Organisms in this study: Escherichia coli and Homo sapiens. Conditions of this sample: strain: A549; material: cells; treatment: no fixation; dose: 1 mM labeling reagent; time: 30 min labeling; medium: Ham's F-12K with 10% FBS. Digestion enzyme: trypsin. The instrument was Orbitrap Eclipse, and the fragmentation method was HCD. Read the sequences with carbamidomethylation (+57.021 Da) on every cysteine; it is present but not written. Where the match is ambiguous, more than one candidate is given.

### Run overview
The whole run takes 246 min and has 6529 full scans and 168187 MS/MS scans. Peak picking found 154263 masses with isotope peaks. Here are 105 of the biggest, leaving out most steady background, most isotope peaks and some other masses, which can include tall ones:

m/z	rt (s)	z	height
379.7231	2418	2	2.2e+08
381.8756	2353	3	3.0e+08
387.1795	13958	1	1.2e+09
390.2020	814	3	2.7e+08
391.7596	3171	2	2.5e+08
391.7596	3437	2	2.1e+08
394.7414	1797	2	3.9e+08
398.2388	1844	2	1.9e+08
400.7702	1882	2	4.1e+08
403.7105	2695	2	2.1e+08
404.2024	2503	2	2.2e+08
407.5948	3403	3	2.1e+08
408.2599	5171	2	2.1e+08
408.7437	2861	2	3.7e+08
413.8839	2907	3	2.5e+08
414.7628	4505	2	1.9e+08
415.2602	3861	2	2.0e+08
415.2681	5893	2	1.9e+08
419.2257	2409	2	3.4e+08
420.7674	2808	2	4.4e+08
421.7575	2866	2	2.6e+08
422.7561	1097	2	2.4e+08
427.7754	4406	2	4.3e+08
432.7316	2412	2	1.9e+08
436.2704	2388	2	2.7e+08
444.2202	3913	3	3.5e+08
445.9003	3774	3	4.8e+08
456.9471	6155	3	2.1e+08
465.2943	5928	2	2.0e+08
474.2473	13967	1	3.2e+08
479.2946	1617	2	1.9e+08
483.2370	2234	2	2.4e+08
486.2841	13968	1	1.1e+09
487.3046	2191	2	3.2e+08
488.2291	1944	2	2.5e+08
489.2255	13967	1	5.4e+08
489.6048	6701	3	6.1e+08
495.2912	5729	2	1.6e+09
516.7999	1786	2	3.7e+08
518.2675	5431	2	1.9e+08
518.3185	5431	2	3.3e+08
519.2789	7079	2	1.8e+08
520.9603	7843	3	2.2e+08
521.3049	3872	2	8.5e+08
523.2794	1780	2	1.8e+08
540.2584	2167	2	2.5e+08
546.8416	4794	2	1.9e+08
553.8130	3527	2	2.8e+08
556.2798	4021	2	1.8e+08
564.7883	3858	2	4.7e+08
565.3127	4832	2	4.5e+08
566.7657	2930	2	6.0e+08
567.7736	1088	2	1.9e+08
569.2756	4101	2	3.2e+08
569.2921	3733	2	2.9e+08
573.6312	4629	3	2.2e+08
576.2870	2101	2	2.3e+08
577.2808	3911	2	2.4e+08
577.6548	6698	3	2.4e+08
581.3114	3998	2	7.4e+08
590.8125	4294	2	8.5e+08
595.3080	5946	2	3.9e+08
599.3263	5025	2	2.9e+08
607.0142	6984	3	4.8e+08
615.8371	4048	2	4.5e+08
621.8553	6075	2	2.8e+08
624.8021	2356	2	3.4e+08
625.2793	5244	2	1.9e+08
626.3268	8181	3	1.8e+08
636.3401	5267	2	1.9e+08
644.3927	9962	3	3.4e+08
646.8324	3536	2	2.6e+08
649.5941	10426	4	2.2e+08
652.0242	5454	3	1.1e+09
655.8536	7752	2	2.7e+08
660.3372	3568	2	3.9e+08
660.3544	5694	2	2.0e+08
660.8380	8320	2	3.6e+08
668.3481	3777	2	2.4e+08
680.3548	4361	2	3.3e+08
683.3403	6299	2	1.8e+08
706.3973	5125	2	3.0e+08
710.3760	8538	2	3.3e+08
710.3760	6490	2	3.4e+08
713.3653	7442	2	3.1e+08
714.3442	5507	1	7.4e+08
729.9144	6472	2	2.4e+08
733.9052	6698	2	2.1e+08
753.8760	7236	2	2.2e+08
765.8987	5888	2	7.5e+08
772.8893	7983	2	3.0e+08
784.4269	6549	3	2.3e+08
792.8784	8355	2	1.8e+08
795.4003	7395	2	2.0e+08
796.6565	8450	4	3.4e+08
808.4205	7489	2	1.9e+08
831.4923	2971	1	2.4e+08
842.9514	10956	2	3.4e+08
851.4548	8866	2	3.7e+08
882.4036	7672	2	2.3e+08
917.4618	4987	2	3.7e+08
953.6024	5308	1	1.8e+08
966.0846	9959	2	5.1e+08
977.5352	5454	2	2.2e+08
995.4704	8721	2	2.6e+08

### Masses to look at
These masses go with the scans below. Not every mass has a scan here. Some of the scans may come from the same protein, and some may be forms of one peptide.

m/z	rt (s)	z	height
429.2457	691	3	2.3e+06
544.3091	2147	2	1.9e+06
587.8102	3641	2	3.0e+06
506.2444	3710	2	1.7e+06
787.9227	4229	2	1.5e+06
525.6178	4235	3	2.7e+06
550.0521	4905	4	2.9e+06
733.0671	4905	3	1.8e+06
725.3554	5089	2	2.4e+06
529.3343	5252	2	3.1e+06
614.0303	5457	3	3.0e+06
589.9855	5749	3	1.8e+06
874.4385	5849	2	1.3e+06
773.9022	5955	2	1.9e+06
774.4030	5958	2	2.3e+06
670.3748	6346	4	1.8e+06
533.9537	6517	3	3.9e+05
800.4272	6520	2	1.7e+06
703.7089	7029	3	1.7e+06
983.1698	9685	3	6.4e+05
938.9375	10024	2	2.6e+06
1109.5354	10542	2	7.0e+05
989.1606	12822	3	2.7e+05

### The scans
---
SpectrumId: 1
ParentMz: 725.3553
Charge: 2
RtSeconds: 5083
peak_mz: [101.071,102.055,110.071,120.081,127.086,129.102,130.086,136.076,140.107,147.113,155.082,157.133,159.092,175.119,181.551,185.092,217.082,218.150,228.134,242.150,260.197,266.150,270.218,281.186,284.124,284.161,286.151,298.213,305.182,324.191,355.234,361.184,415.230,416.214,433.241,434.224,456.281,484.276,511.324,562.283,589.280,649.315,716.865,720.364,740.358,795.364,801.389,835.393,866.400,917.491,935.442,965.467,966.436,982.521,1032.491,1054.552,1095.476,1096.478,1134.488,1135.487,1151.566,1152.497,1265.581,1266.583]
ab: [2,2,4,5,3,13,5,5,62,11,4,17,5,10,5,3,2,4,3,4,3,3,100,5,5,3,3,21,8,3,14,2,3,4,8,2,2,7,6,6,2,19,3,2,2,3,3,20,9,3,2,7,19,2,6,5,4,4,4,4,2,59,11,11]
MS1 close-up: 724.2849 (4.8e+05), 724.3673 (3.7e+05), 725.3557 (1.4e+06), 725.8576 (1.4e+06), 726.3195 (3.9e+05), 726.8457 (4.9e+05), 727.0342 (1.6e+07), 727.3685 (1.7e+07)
Best match: K(prop)LGEMWSEQSAK
Match confidence: 0.90
Annotation:
a(2)	270.218
y(10)	1152.497
b(2)	298.213
y(7)	835.393
y(6)	649.315
y(8)	966.436
a(1)	157.133
b(3)	355.234
y(1)-H2O	129.102
y(1)	147.113
y(11) isotope	1266.583
y(11)	1265.581
y(4)	433.241
y(3)	305.182
b(4)	484.276
y(5)	562.283
y(1)-NH3	130.086
b(2)-NH3	281.186
imm(W)	159.092
y(9) isotope	1096.478
y(9)	1095.476
y(10)-H2O isotope	1135.487
y(4)-NH3	416.214
y(10)-H2O	1134.488
y(2)	218.150
y(4)-H2O	415.230
b(6)	801.389
imm(Q)	101.071
a(4)	456.281
imm(E)	102.055
int SE	217.082

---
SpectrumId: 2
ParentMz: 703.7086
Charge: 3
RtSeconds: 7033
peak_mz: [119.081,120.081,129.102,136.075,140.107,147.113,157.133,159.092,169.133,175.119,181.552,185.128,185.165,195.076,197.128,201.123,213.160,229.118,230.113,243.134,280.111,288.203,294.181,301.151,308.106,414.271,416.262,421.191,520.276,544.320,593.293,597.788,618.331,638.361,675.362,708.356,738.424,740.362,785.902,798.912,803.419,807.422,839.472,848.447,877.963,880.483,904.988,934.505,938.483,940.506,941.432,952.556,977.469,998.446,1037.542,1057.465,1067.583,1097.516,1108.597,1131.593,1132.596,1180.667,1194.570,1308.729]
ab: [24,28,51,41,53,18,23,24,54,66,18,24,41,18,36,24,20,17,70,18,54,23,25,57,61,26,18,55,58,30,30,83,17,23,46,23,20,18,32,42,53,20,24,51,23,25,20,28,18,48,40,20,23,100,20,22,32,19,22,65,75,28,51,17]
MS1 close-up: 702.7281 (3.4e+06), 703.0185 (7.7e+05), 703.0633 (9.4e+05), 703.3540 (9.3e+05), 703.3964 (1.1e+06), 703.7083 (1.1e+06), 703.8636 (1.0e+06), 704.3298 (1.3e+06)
Best match: TQAIVCQQLDLTHLK(prop)ER
Match confidence: 0.85
Annotation:
b(2)	230.113
y(1)	175.119
b(3)	301.151
y(13)²⁺	848.447
y(15)²⁺	940.506
y(12)²⁺	798.912
y(8)	1067.583
y(9)	1180.667
y(6)	839.472
y(7)	952.556
y(5)	738.424
y(14)²⁺	904.988
y(10)	1308.729

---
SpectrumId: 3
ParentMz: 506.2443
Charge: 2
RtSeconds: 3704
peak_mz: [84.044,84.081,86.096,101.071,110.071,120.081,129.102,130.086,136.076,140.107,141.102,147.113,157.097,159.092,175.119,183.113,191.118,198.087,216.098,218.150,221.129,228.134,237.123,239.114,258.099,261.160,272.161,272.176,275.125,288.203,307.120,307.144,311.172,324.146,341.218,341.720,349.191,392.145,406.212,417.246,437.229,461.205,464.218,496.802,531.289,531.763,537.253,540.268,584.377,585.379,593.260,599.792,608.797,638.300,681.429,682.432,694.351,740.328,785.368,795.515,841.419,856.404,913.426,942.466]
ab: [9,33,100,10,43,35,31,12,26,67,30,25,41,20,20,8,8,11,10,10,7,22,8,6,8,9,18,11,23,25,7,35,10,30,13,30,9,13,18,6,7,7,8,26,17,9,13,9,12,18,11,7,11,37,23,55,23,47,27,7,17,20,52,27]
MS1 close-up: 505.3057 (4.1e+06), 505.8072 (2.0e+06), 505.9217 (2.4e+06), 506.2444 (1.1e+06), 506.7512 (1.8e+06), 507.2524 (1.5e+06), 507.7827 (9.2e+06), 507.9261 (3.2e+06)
Best match: SK(prop)FEDMAK
Match confidence: 0.40
Annotation:
y(6)	740.328
imm(F)	120.081
imm(K-NH3)	84.081
y(1)-H2O	129.102
y(1)	147.113
b(2)	272.161
y(1)-NH3	130.086
y(5)	593.260
y(2)	218.150
y(3)	349.191
imm(E-H2O)	84.044
y(4)	464.218

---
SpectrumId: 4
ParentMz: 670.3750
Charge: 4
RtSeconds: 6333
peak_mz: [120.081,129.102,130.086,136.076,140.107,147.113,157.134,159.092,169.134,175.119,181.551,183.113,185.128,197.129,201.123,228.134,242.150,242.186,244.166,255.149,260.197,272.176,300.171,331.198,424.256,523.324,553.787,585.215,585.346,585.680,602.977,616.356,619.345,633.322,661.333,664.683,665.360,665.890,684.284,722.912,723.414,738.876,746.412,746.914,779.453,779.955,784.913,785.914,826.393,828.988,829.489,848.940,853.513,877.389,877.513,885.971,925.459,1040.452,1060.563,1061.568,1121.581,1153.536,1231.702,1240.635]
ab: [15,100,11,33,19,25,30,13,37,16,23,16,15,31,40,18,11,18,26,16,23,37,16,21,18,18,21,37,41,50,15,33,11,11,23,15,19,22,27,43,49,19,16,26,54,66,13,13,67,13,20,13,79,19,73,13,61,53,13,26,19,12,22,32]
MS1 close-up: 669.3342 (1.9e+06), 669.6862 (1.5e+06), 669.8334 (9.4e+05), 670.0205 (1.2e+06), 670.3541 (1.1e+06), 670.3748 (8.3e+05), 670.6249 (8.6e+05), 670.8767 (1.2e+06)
Best match: LKPDEGGEVPVLNVSYKPQK(prop)ISPK
Match confidence: 0.85
Annotation:
y(1)-H2O	129.102
y(7)	853.513
y(15)²⁺	877.513
b(8)	826.393
y(13)²⁺ isotope	779.955
b(9)	925.459
y(13)²⁺	779.453
y(15)³⁺ isotope	585.680
y(12)²⁺ isotope	723.414
y(12)²⁺	722.912
y(15)³⁺	585.346
int PDEGGE	585.215
imm(Y)	136.076
y(10)²⁺	616.356
y(2)	244.166
y(1)	147.113
y(10)	1231.702
y(11)²⁺	665.890
y(3)	331.198
y(14)²⁺ isotope	829.489
b(11)	1121.581
int PQK(prop)I	523.324
b(2)	242.186
int PVLN	424.256
y(14)²⁺	828.988
y(1)-NH3	130.086

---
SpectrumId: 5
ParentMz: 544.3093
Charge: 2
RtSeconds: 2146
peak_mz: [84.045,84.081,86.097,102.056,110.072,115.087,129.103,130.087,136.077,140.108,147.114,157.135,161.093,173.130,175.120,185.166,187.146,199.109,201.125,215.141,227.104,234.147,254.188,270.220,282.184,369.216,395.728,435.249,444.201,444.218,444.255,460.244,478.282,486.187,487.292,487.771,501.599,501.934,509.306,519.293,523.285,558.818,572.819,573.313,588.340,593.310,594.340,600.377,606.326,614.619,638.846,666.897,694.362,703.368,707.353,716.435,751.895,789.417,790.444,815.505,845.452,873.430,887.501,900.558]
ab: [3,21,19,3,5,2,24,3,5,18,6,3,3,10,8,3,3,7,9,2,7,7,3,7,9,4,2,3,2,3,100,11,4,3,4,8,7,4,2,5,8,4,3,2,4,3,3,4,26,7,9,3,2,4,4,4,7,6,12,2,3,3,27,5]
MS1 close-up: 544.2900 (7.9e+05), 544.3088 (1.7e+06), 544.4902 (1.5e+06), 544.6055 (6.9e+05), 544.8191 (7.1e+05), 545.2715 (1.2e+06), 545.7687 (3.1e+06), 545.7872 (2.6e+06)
Best match: ISPK(prop)STGSVR
Match confidence: 0.90
Annotation:
y(8)²⁺	444.255
y(8)	887.501
y(6)	606.326
imm(L/I)	86.097
y(7)	790.444
a(2)	173.130
b(2)	201.125
int PK(prop)	282.184
y(9)²⁺	487.771
y(1)	175.120
y(5)	519.293
int SPK(prop)	369.216
y(8)-H2O²⁺	435.249
int PK(prop)-CO	254.188
y(7)²⁺	395.728

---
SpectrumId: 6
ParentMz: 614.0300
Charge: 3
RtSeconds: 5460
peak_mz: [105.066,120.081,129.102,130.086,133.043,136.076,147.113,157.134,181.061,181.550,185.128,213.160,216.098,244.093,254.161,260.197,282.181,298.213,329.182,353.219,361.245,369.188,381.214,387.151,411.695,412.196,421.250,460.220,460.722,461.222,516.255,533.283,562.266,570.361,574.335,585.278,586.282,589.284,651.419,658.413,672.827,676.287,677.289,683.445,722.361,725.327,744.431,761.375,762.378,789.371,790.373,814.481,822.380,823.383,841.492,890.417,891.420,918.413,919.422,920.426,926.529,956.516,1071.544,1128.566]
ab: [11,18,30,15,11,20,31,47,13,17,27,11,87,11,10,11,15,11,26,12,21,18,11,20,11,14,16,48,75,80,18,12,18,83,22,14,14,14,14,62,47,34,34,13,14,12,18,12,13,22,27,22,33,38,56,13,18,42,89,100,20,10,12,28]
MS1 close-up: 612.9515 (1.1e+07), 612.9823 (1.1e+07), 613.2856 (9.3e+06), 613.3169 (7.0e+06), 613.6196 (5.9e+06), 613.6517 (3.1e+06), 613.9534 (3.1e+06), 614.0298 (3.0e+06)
Best match: AIIKPQYVDQIPK(prop)AAK as its M+1 isotope
Match confidence: 0.90
Annotation:
y(5)	570.361
a(2)	157.134
y(1)	147.113
y(1)-H2O	129.102
b(2)	185.128
b(7)	814.481
y(8)	926.529
imm(Y)	136.076
y(1)-NH3	130.086
b(6)	651.419
y(6)	683.445
b(3)	298.213

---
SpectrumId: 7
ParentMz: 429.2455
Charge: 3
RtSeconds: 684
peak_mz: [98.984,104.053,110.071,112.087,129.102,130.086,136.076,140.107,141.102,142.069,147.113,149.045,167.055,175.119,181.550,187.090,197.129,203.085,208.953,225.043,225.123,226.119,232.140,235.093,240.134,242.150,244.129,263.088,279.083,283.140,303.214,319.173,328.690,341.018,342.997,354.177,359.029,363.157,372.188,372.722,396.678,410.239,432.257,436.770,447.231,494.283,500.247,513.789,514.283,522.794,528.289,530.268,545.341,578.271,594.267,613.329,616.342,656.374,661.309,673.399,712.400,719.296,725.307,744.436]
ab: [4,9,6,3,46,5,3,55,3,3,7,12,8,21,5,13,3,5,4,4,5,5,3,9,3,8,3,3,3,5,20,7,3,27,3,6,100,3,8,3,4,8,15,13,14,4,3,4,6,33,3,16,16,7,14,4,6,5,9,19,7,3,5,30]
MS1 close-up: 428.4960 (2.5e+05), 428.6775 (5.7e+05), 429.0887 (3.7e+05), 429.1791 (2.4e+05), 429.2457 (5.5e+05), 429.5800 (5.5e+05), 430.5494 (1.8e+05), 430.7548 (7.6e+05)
Best match: AASAK(prop)GAAGAAGAKK
Match confidence: 0.35
Annotation:
y(1)-H2O	129.102
y(9)	744.436
y(8)	673.399
y(6)	545.341
y(1)	147.113
b(4)-H2O	283.140
y(1)-NH3	130.086
y(8)-NH3	656.374
b(7)	613.329
y(9)²⁺	372.722
y(8)-NH3²⁺	328.690

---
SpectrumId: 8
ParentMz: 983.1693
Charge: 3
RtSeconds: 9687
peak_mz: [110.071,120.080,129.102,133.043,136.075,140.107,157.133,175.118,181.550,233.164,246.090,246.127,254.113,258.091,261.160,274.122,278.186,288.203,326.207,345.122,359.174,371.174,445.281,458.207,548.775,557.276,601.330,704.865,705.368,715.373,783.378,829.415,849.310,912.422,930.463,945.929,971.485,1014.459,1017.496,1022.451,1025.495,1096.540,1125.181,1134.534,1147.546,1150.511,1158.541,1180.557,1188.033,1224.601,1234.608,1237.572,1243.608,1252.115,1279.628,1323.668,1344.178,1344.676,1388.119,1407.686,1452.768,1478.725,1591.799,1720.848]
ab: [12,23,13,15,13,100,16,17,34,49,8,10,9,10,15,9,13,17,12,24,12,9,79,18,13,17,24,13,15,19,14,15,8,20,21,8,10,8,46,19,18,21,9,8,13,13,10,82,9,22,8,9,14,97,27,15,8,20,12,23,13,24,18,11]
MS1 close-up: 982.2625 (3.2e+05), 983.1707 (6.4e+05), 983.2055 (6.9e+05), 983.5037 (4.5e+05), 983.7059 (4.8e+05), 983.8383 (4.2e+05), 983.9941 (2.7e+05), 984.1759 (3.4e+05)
Best match: FIK(prop)PLSNAYHELAQVYSTNNPSELR
Match confidence: 0.90
Annotation:
y(22)²⁺	1252.115
y(10)	1180.557
b(3)	445.281
a(2)	233.164
y(9)	1017.496
y(11)	1279.628
y(5)	601.330
y(13)	1478.725
y(12)	1407.686
imm(F)	120.080
y(8)	930.463
y(23)²⁺ isotope	1344.676
y(6)	715.373
y(14)	1591.799
y(1)	175.118
y(2)	288.203
b(2)	261.160
y(7)	829.415
y(22)-NH3²⁺	1243.608
imm(Y)	136.075
imm(H)	110.071
y(15)	1720.848
y(23)²⁺	1344.178

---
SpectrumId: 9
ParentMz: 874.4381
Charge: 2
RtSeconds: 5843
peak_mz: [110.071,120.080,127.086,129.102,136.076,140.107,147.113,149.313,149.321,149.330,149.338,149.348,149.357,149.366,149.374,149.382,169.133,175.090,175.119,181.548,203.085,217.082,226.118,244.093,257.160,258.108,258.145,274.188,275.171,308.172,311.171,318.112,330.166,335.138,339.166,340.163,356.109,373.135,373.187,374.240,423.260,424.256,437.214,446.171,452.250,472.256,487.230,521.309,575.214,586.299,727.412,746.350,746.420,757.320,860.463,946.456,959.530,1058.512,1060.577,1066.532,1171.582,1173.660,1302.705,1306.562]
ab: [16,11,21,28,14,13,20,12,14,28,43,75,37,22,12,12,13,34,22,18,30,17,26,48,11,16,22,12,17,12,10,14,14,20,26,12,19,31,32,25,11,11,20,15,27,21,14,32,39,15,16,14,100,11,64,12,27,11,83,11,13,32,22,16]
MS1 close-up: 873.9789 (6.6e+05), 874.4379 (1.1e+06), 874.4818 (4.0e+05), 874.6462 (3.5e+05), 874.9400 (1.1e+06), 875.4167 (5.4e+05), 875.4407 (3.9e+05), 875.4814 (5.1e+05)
Best match: AMDQEITVNPQFVQK
Match confidence: 0.99
Annotation:
y(6)	746.420
y(9)	1060.577
y(7)	860.463
b(5)	575.214
a(2)	175.090
y(10)	1173.660
int PQF	373.187
y(4)	521.309
int DQE	373.135
b(2)	203.085
y(1)-H2O	129.102
y(8)	959.530
y(3)	374.240
y(2)-NH3	258.145
y(11)	1302.705
int PQFV	472.256
y(1)	147.113
y(2)	275.171
b(4)	446.171
b(3)	318.112
int NPQF	487.230
int NPQ	340.163
imm(F)	120.080
y(2)-H2O	257.160
int VNP	311.171

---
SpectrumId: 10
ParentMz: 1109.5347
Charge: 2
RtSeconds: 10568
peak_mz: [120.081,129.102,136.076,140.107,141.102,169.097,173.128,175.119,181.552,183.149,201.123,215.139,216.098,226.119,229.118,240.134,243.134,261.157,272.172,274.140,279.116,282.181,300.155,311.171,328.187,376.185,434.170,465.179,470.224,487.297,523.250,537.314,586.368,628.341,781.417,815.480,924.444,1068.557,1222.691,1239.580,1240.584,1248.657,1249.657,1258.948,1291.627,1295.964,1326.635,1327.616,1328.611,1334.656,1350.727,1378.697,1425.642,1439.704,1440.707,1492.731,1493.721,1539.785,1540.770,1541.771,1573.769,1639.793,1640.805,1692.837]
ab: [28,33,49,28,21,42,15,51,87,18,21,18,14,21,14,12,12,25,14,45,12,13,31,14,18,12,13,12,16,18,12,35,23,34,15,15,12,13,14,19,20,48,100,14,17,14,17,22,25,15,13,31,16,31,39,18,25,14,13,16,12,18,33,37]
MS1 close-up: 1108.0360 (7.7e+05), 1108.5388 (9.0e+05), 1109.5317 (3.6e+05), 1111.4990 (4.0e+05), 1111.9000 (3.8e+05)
Best match: ADIFMFDEPSSYLDVK(prop)QR as its M+1 isotope
Match confidence: 0.40
Annotation:
y(10) isotope	1249.657
y(1)	175.119
imm(Y)	136.076
y(10)	1248.657
y(13) isotope	1640.805
b(3)	300.155
imm(F)	120.081
y(4)	586.368
y(13)	1639.793
y(3)	487.297
y(12)	1492.731

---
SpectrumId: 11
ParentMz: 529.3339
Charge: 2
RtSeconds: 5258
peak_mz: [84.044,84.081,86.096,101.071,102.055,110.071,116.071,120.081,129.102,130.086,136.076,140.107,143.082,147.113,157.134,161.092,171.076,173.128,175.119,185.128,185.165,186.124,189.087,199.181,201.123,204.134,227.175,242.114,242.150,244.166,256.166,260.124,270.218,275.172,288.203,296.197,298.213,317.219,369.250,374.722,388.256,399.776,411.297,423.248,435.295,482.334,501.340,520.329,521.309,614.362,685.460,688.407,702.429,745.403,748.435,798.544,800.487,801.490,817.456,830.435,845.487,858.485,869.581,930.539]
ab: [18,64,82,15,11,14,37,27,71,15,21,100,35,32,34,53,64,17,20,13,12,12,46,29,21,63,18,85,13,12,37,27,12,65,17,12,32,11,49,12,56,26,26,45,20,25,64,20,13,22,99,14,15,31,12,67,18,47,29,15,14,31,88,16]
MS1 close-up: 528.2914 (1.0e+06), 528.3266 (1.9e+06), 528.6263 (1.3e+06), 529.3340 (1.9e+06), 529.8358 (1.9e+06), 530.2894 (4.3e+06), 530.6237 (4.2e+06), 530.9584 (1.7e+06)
Best match: STALK(prop)ILAGK
Match confidence: 0.90
Annotation:
y(6)	685.460
y(8)	869.581
b(3)-H2O	242.114
imm(L/I)	86.096
y(1)-H2O	129.102
y(7)	798.544
y(3)	275.172
y(5)	501.340
b(2)-H2O	171.076
imm(K-NH3)	84.081
y(2)	204.134
y(4)	388.256
a(2)	161.092
int ALK(prop)	369.250
b(2)	189.087
int AL-CO	157.134
y(1)	147.113
int LK(prop)	298.213
int IL-CO	199.181
b(3)	260.124
int LK(prop)I	411.297
y(7)²⁺	399.776
int ALK(prop)I	482.334
precursor-H2O²⁺	520.329
y(8)²⁺	435.295
int IL	227.175
y(1)-NH3	130.086
int AL	185.128
int LAG	242.150
int LK(prop)-CO	270.218
y(2)-H2O	186.124

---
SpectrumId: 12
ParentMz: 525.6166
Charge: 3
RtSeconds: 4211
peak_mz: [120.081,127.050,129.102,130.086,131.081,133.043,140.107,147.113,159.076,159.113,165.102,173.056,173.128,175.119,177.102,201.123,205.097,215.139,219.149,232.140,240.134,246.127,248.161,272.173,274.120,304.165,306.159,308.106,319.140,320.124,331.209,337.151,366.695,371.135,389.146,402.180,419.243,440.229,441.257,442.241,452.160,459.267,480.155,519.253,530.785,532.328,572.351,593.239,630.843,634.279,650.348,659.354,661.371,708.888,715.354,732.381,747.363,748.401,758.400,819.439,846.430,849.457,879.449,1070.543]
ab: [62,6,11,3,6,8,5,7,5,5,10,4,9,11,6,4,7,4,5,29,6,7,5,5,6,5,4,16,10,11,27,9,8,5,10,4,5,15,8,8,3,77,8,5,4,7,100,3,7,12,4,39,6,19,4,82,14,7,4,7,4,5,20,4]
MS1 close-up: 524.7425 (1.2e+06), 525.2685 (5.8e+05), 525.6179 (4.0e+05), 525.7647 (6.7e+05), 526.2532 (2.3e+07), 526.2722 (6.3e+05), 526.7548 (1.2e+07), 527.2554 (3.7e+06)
Best match: GTVGSILDRK(prop)DETK
Match confidence: 0.35
Annotation:
y(11)²⁺	659.354
y(12)²⁺	708.888
y(1)-H2O	129.102
y(1)	147.113
y(10)²⁺	630.843
b(3)-H2O	240.134
a(2)	131.081
y(2)	248.161
b(2)	159.076
y(11)-H2O²⁺	650.348
y(8)²⁺	530.785
y(1)-NH3	130.086

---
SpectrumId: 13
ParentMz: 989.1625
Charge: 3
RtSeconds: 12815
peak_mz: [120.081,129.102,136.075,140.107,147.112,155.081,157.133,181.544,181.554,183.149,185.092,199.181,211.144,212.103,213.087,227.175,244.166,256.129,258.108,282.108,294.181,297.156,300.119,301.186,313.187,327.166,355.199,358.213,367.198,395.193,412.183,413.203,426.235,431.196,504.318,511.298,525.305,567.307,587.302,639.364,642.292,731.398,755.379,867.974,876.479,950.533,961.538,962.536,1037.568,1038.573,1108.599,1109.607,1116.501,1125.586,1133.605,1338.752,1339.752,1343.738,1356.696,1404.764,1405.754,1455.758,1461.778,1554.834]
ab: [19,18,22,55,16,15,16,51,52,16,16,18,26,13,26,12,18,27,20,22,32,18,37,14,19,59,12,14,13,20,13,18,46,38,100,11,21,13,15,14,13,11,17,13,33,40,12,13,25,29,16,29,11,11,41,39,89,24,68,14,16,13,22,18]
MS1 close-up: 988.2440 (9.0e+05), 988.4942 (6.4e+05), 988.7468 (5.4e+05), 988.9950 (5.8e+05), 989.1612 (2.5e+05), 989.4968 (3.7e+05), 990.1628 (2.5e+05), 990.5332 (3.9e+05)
Best match: DMK(prop)QTIMETLEQGPAQASPSYVPLFK
Match confidence: 0.40
Annotation:
y(4)	504.318
y(8)	950.533
b(3)	431.196
y(2)	294.181
y(9) isotope	1038.573
int ASP	256.129
y(9)	1037.568
imm(Y)	136.075
y(14)	1461.778
imm(F)	120.081
y(1)-H2O	129.102
int PAQ	297.156
b(6)-H2O	755.379
y(10)	1108.599
y(1)	147.112
int PLF	358.213
y(13)	1404.764
int EQGP	412.183
b(5)-H2O	642.292
b(9)-H2O	1116.501
y(14)²⁺	731.398

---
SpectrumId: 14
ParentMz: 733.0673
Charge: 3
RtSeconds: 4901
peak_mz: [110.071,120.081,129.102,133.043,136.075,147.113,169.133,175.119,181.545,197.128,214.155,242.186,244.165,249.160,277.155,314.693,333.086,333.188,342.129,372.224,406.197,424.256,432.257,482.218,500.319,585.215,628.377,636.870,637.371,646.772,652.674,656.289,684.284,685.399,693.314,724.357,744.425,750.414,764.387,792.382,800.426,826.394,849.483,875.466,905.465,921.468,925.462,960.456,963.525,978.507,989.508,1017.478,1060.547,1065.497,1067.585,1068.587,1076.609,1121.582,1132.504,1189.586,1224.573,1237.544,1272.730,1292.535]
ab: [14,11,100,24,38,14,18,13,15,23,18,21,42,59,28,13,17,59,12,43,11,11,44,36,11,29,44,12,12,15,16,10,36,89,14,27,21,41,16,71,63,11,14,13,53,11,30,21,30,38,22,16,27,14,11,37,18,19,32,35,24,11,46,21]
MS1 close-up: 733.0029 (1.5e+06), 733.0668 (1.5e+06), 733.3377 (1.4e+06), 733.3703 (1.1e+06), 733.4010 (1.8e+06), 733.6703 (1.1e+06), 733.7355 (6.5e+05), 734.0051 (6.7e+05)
Relative to scan 4, this peptide measures about 481.29 Da lighter. Recurring here: scan 4's b(2), b(8), b(9), b(11) and y(1). Shifted by that mass, divided by the ion's charge: scan 4's y(7) to 372.224 (y(3) here), y(10) to 750.414 (y(6) here), y(15)²⁺ to 636.870 (y(11)²⁺ here).
Best match: LKPDEGGEVPVLNVSYKPQK
Match confidence: 0.99
Annotation:
y(1)-H2O	129.102
y(11)	1272.730
y(3)	372.224
y(6)	750.414
imm(Y)	136.075
y(18)²⁺	978.507
y(8)	963.525
b(9)	925.462
int PDEGGE	585.215
b(2)	242.186
b(11)	1121.582
y(9)	1076.609
y(18)³⁺	652.674
y(7)	849.483
y(1)	147.113
y(11)²⁺ isotope	637.371
y(11)²⁺	636.870
int PDE	342.129
b(8)	826.394
y(4)	500.319
y(17)-NH3²⁺	921.468
int PVLN	424.256
Likely interfering peptide: YLEANMTQSALPK (2+), giving y(2) 244.165, b(2) 277.155, b(3) 406.197, y(7) 744.425, y(8) 875.466, y(9) 989.508, y(10) 1060.547, y(11) 1189.586

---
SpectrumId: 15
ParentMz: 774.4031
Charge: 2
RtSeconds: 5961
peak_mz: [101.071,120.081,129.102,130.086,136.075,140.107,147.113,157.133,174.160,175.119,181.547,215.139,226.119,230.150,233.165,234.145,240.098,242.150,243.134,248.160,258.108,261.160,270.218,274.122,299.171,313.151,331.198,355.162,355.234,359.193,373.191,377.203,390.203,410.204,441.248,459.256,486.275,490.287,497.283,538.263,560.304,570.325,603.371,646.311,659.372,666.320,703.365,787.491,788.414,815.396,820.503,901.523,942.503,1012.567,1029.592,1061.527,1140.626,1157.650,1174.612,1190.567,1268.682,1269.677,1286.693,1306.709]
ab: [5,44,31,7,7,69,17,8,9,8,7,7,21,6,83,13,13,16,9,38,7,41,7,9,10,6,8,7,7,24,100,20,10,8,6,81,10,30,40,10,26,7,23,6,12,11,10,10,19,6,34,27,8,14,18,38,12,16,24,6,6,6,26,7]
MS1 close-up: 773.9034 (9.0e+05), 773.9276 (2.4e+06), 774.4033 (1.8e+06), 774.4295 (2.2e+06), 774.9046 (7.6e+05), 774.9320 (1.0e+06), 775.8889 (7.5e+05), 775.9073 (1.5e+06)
Best match: MGK(prop)LCIEVTPQSK as its M+1 isotope
Match confidence: 0.90
Annotation:
b(3)	373.191
y(4)	459.256
y(9)	1061.527
y(1)-H2O	129.102
y(5)	560.304
y(10)	1174.612
y(7)	788.414
y(1)	147.113
y(2)	234.145
y(6)	659.372
b(4)	486.275
y(1)-NH3	130.086
int GK(prop)L	355.234
y(4)-H2O	441.248
int PQS	313.151
b(5)	646.311
imm(Q)	101.071

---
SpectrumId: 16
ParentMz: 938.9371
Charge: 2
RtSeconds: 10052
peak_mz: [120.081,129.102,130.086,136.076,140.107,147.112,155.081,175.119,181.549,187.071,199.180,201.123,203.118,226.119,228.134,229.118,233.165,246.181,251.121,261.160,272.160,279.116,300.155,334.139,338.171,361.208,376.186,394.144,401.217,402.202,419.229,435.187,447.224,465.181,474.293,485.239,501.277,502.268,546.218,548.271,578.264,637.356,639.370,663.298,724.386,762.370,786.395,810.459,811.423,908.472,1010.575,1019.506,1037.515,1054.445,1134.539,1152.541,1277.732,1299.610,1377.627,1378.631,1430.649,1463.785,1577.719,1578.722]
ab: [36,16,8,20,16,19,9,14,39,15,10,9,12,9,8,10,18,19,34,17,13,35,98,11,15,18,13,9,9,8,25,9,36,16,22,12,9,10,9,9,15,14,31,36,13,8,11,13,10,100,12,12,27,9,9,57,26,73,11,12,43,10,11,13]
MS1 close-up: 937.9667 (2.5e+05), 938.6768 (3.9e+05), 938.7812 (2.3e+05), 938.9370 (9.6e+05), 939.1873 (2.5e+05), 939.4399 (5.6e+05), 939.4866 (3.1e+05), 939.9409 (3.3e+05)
Best match: ADIFMFDEPSSYLDVK
Match confidence: 0.99
Annotation:
y(8)	908.472
b(3)	300.155
y(11)	1299.610
y(10)	1152.541
y(12)	1430.649
imm(F)	120.081
int PSSYLD	663.298
b(4)	447.224
int FM	279.116
int FM-CO	251.121
y(9)	1037.515
a(4)	419.229
y(4)	474.293
imm(Y)	136.076
y(2)	246.181
y(1)	147.112
y(3)	361.208
int IF-CO	233.165
int IF	261.160
y(1)-H2O	129.102
b(2)	187.071
b(5)	578.264
y(5)	637.356
y(6)	724.386
int DIF	376.186
y(13) isotope	1578.722
a(3)	272.160
y(9)-H2O	1019.506
y(13)	1577.719
y(7)	811.423
int DI	229.118
int PSSY	435.187
int DI-CO	201.123
y(10)-H2O	1134.539
int PSSYL	548.271
int MFD	394.144
y(1)-NH3	130.086

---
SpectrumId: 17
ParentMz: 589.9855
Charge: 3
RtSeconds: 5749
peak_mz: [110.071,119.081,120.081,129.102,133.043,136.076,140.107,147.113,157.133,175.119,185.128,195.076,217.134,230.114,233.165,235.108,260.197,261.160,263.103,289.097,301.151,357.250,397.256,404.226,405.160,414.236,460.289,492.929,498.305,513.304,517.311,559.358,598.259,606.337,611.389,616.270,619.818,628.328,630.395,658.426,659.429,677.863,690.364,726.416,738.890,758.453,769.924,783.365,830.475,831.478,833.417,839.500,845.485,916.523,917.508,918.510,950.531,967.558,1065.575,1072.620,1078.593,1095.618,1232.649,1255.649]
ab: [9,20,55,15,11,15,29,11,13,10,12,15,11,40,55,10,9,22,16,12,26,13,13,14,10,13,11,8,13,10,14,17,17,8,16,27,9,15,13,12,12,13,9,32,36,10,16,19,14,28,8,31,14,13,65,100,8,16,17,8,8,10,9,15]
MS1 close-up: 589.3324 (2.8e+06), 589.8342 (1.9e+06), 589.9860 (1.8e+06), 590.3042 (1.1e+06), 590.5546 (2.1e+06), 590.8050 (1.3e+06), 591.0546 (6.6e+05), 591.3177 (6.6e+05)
Against scan 2, the neutral mass is about 341.17 Da lighter. Recurring here: that scan's b(2) and b(3). Shifted by that mass: that scan's y(5) to 397.256 (y(3) here), y(6) to 498.305 (y(4) here), y(7) to 611.389 (y(5) here), y(8) to 726.416 (y(6) here), y(9) to 839.500 (y(7) here).
Best match: TQAIVCQQLDLTHLK
Match confidence: 0.99
Annotation:
b(2)	230.114
y(6)	726.416
y(7)	839.500
b(3)	301.151
y(5)	611.389
y(13)²⁺	769.924
y(8)	967.558
y(1)-H2O	129.102
y(10)	1255.649
y(10)²⁺	628.328
y(3)	397.256
y(11)²⁺	677.863
y(4)	498.305
b(4)	414.236
imm(C(cam))	133.043
y(1)	147.113
y(9)	1095.618
b(5)	513.304
imm(H)	110.071
y(2)	260.197
y(10)-NH3²⁺	619.818
y(8)-NH3	950.531
y(9)-NH3	1078.593
Likely interfering peptide: LFSGDVVLTAR (2+), giving y(1) 175.119, b(2) 261.160, y(4) 460.289, y(5) 559.358, y(6) 658.426, y(8) 830.475, y(9) 917.508

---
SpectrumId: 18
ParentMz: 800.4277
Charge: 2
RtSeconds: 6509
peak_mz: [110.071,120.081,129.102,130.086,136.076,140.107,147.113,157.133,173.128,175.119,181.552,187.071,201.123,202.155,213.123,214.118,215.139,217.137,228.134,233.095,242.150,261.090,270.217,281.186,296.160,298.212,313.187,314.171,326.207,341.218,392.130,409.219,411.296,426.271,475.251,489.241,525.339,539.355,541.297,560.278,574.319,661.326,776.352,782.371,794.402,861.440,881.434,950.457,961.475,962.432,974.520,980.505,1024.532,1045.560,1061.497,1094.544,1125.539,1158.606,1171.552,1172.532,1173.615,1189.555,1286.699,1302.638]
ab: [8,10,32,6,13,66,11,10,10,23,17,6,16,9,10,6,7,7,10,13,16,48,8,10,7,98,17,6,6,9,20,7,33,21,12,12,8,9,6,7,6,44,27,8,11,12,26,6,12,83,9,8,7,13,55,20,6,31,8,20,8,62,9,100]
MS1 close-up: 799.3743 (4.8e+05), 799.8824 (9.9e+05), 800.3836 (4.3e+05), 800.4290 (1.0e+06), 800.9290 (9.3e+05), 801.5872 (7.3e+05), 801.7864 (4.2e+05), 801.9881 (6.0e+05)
Best match: IK(prop)LQVWDTAGQER
Match confidence: 0.90
Annotation:
y(11)	1302.638
b(2)	298.212
y(8)	962.432
y(10)	1189.555
y(9)	1061.497
y(6)	661.326
b(3)	411.296
y(7)	776.352
y(1)	175.119
int K(prop)LQ	426.271
y(10)-NH3	1172.532
int LQ	242.150
y(4)	489.241
b(2)-NH3	281.186
int QV	228.134
b(4)	539.355
int LQV	341.218
int K(prop)LQV	525.339
a(2)	270.217
y(10)-H2O	1171.552
y(5)	560.278

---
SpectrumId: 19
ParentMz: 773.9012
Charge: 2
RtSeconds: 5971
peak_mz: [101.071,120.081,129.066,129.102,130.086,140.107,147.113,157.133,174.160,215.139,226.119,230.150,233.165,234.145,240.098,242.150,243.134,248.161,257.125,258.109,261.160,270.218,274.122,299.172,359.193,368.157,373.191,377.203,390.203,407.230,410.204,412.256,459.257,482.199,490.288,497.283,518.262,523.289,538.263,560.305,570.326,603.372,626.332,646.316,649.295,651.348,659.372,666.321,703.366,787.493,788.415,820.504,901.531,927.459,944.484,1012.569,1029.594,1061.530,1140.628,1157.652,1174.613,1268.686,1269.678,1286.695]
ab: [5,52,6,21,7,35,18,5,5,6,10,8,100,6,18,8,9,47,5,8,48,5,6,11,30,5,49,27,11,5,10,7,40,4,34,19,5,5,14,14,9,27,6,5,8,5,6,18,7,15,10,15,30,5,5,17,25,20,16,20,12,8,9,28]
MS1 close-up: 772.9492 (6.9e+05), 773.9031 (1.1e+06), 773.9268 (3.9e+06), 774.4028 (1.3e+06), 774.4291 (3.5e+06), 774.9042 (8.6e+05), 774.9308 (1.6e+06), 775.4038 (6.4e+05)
Best match: MGK(prop)LCIEVTPQSK
Match confidence: 0.90
Annotation:
b(3)	373.191
y(4)	459.257
y(1)-H2O	129.102
y(9)	1061.530
y(1)	147.113
y(5)	560.305
y(10)	1174.613
y(7)	788.415
y(1)-NH3	130.086
y(2)	234.145
y(6)	659.372
imm(Q)	101.071

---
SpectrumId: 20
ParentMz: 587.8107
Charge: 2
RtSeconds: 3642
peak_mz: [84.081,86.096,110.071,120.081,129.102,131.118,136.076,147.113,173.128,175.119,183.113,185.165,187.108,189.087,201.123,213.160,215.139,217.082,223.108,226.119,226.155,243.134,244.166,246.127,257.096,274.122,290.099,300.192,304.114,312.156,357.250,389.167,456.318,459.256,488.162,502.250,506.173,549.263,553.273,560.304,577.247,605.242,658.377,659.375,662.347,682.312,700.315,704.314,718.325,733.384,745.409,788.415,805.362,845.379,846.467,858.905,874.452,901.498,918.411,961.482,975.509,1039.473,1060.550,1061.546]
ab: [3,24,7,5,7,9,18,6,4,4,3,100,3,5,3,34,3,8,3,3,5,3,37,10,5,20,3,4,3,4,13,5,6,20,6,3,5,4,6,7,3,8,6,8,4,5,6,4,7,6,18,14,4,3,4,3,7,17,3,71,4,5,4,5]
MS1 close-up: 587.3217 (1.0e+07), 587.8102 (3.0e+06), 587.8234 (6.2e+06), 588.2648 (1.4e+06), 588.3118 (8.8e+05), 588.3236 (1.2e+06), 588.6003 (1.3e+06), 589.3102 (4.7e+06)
Relative to scan 19, the neutral mass is about 372.18 Da lighter. The peaks in common include that scan's y(1), y(4), y(5), y(6) and y(7).
Best match: LCIEVTPQSK
Match confidence: 0.99
Annotation:
imm(L/I)	86.096
b(2)	274.122
y(4)	459.256
y(8)	901.498
y(7)	788.415
a(2)	246.127
y(6)	659.375
y(1)-H2O	129.102
y(5)	560.304
y(1)	147.113
imm(K-NH3)	84.081
Likely interfering peptide: LVSESSDVLPK (2+), giving b(2) 213.160, y(2) 244.166, b(3) 300.192, y(3) 357.250, y(4) 456.318, y(6) 658.377, b(7) 718.325, y(7) 745.409, y(8) 874.452, y(9) 961.482, y(10) 1060.550

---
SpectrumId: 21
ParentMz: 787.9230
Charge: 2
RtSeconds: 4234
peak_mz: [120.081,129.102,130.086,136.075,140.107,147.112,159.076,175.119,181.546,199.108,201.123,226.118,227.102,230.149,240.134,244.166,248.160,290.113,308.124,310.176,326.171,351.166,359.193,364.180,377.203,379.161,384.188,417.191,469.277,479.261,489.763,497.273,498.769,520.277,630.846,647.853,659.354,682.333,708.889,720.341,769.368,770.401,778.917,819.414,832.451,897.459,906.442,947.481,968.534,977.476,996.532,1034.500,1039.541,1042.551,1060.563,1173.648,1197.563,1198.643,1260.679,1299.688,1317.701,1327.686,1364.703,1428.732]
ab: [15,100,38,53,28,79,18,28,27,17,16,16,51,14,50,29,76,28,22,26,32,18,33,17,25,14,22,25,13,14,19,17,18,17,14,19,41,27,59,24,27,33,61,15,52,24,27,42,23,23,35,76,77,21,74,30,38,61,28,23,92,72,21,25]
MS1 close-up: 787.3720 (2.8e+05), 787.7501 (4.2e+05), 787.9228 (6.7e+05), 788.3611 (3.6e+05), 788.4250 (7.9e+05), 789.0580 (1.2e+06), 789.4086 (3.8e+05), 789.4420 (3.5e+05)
Best match: GTVGSILDRK(prop)DETK
Match confidence: 0.90
Annotation:
y(1)-H2O	129.102
y(11)	1317.701
y(1)	147.112
y(2)	248.160
y(8)	1060.563
b(12)	1327.686
b(11)	1198.643
precursor-H2O²⁺	778.917
y(12)²⁺	708.889
y(6)	832.451
b(3)-H2O	240.134
y(7)	947.481
y(11)²⁺	659.354
y(1)-NH3	130.086
y(3)-H2O	359.193
y(9)	1173.648
y(10)	1260.679
b(13)	1428.732
y(3)	377.203
y(11)-H2O	1299.688
b(5)-H2O	384.188
y(8)-H2O	1042.551
b(2)	159.076
b(6)-H2O	497.273
int TV	201.123
y(10)²⁺	630.846
a(3)	230.149

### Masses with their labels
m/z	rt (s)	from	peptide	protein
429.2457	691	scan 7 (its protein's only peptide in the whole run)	AASAK(prop)GAAGAAGAKK (only a guess)	PHOX2A, if the peptide is right (rests on one peptide)
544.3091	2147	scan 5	ISPK(prop)STGSVR	ABCE1
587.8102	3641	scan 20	LCIEVTPQSK	ABCE1
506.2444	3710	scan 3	SK(prop)FEDMAK (only a guess)	HMGB2, if the peptide is right
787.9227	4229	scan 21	GTVGSILDRK(prop)DETK	ABCE1
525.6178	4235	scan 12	GTVGSILDRK(prop)DETK (only a guess)	ABCE1, if the peptide is right
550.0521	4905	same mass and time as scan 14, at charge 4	LKPDEGGEVPVLNVSYKPQK	ABCE1
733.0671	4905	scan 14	LKPDEGGEVPVLNVSYKPQK	ABCE1
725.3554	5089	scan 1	K(prop)LGEMWSEQSAK	HMGB2
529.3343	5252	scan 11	STALK(prop)ILAGK	ABCE1
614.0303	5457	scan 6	AIIKPQYVDQIPK(prop)AAK as its M+1 isotope	ABCE1
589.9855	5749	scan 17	TQAIVCQQLDLTHLK	ABCE1
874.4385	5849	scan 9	AMDQEITVNPQFVQK	COPS3
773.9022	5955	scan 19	MGK(prop)LCIEVTPQSK	ABCE1
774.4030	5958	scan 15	MGK(prop)LCIEVTPQSK as its M+1 isotope	ABCE1
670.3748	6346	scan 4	LKPDEGGEVPVLNVSYKPQK(prop)ISPK	ABCE1
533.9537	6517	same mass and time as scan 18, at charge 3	IK(prop)LQVWDTAGQER	RAB13
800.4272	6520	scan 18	IK(prop)LQVWDTAGQER	RAB13
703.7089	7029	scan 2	TQAIVCQQLDLTHLK(prop)ER	ABCE1
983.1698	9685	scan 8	FIK(prop)PLSNAYHELAQVYSTNNPSELR	COPS3
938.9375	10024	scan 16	ADIFMFDEPSSYLDVK	ABCE1
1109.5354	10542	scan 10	ADIFMFDEPSSYLDVK(prop)QR as its M+1 isotope (only a guess)	ABCE1, if the peptide is right
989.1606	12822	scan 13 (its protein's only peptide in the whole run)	DMK(prop)QTIMETLEQGPAQASPSYVPLFK (only a guess)	EXOC3, if the peptide is right (rests on one peptide)

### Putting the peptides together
- Scans 2, 4, 5, 6, 11, 14, 15, 16, 17, 19, 20 and 21: 11 peptides of ATP-binding cassette sub-family E member 1 (ABCE1, P61221). These scans cover residues 34-46, 117-126, 166-212, 235-250 and 396-425 of its 599 residues. Scans 10 and 12 may belong here too.
- Scans 8 and 9: 2 peptides of COP9 signalosome complex subunit 3 (COPS3, Q9UNS2). These scans cover residues 252-276 and 392-406 of its 423 residues.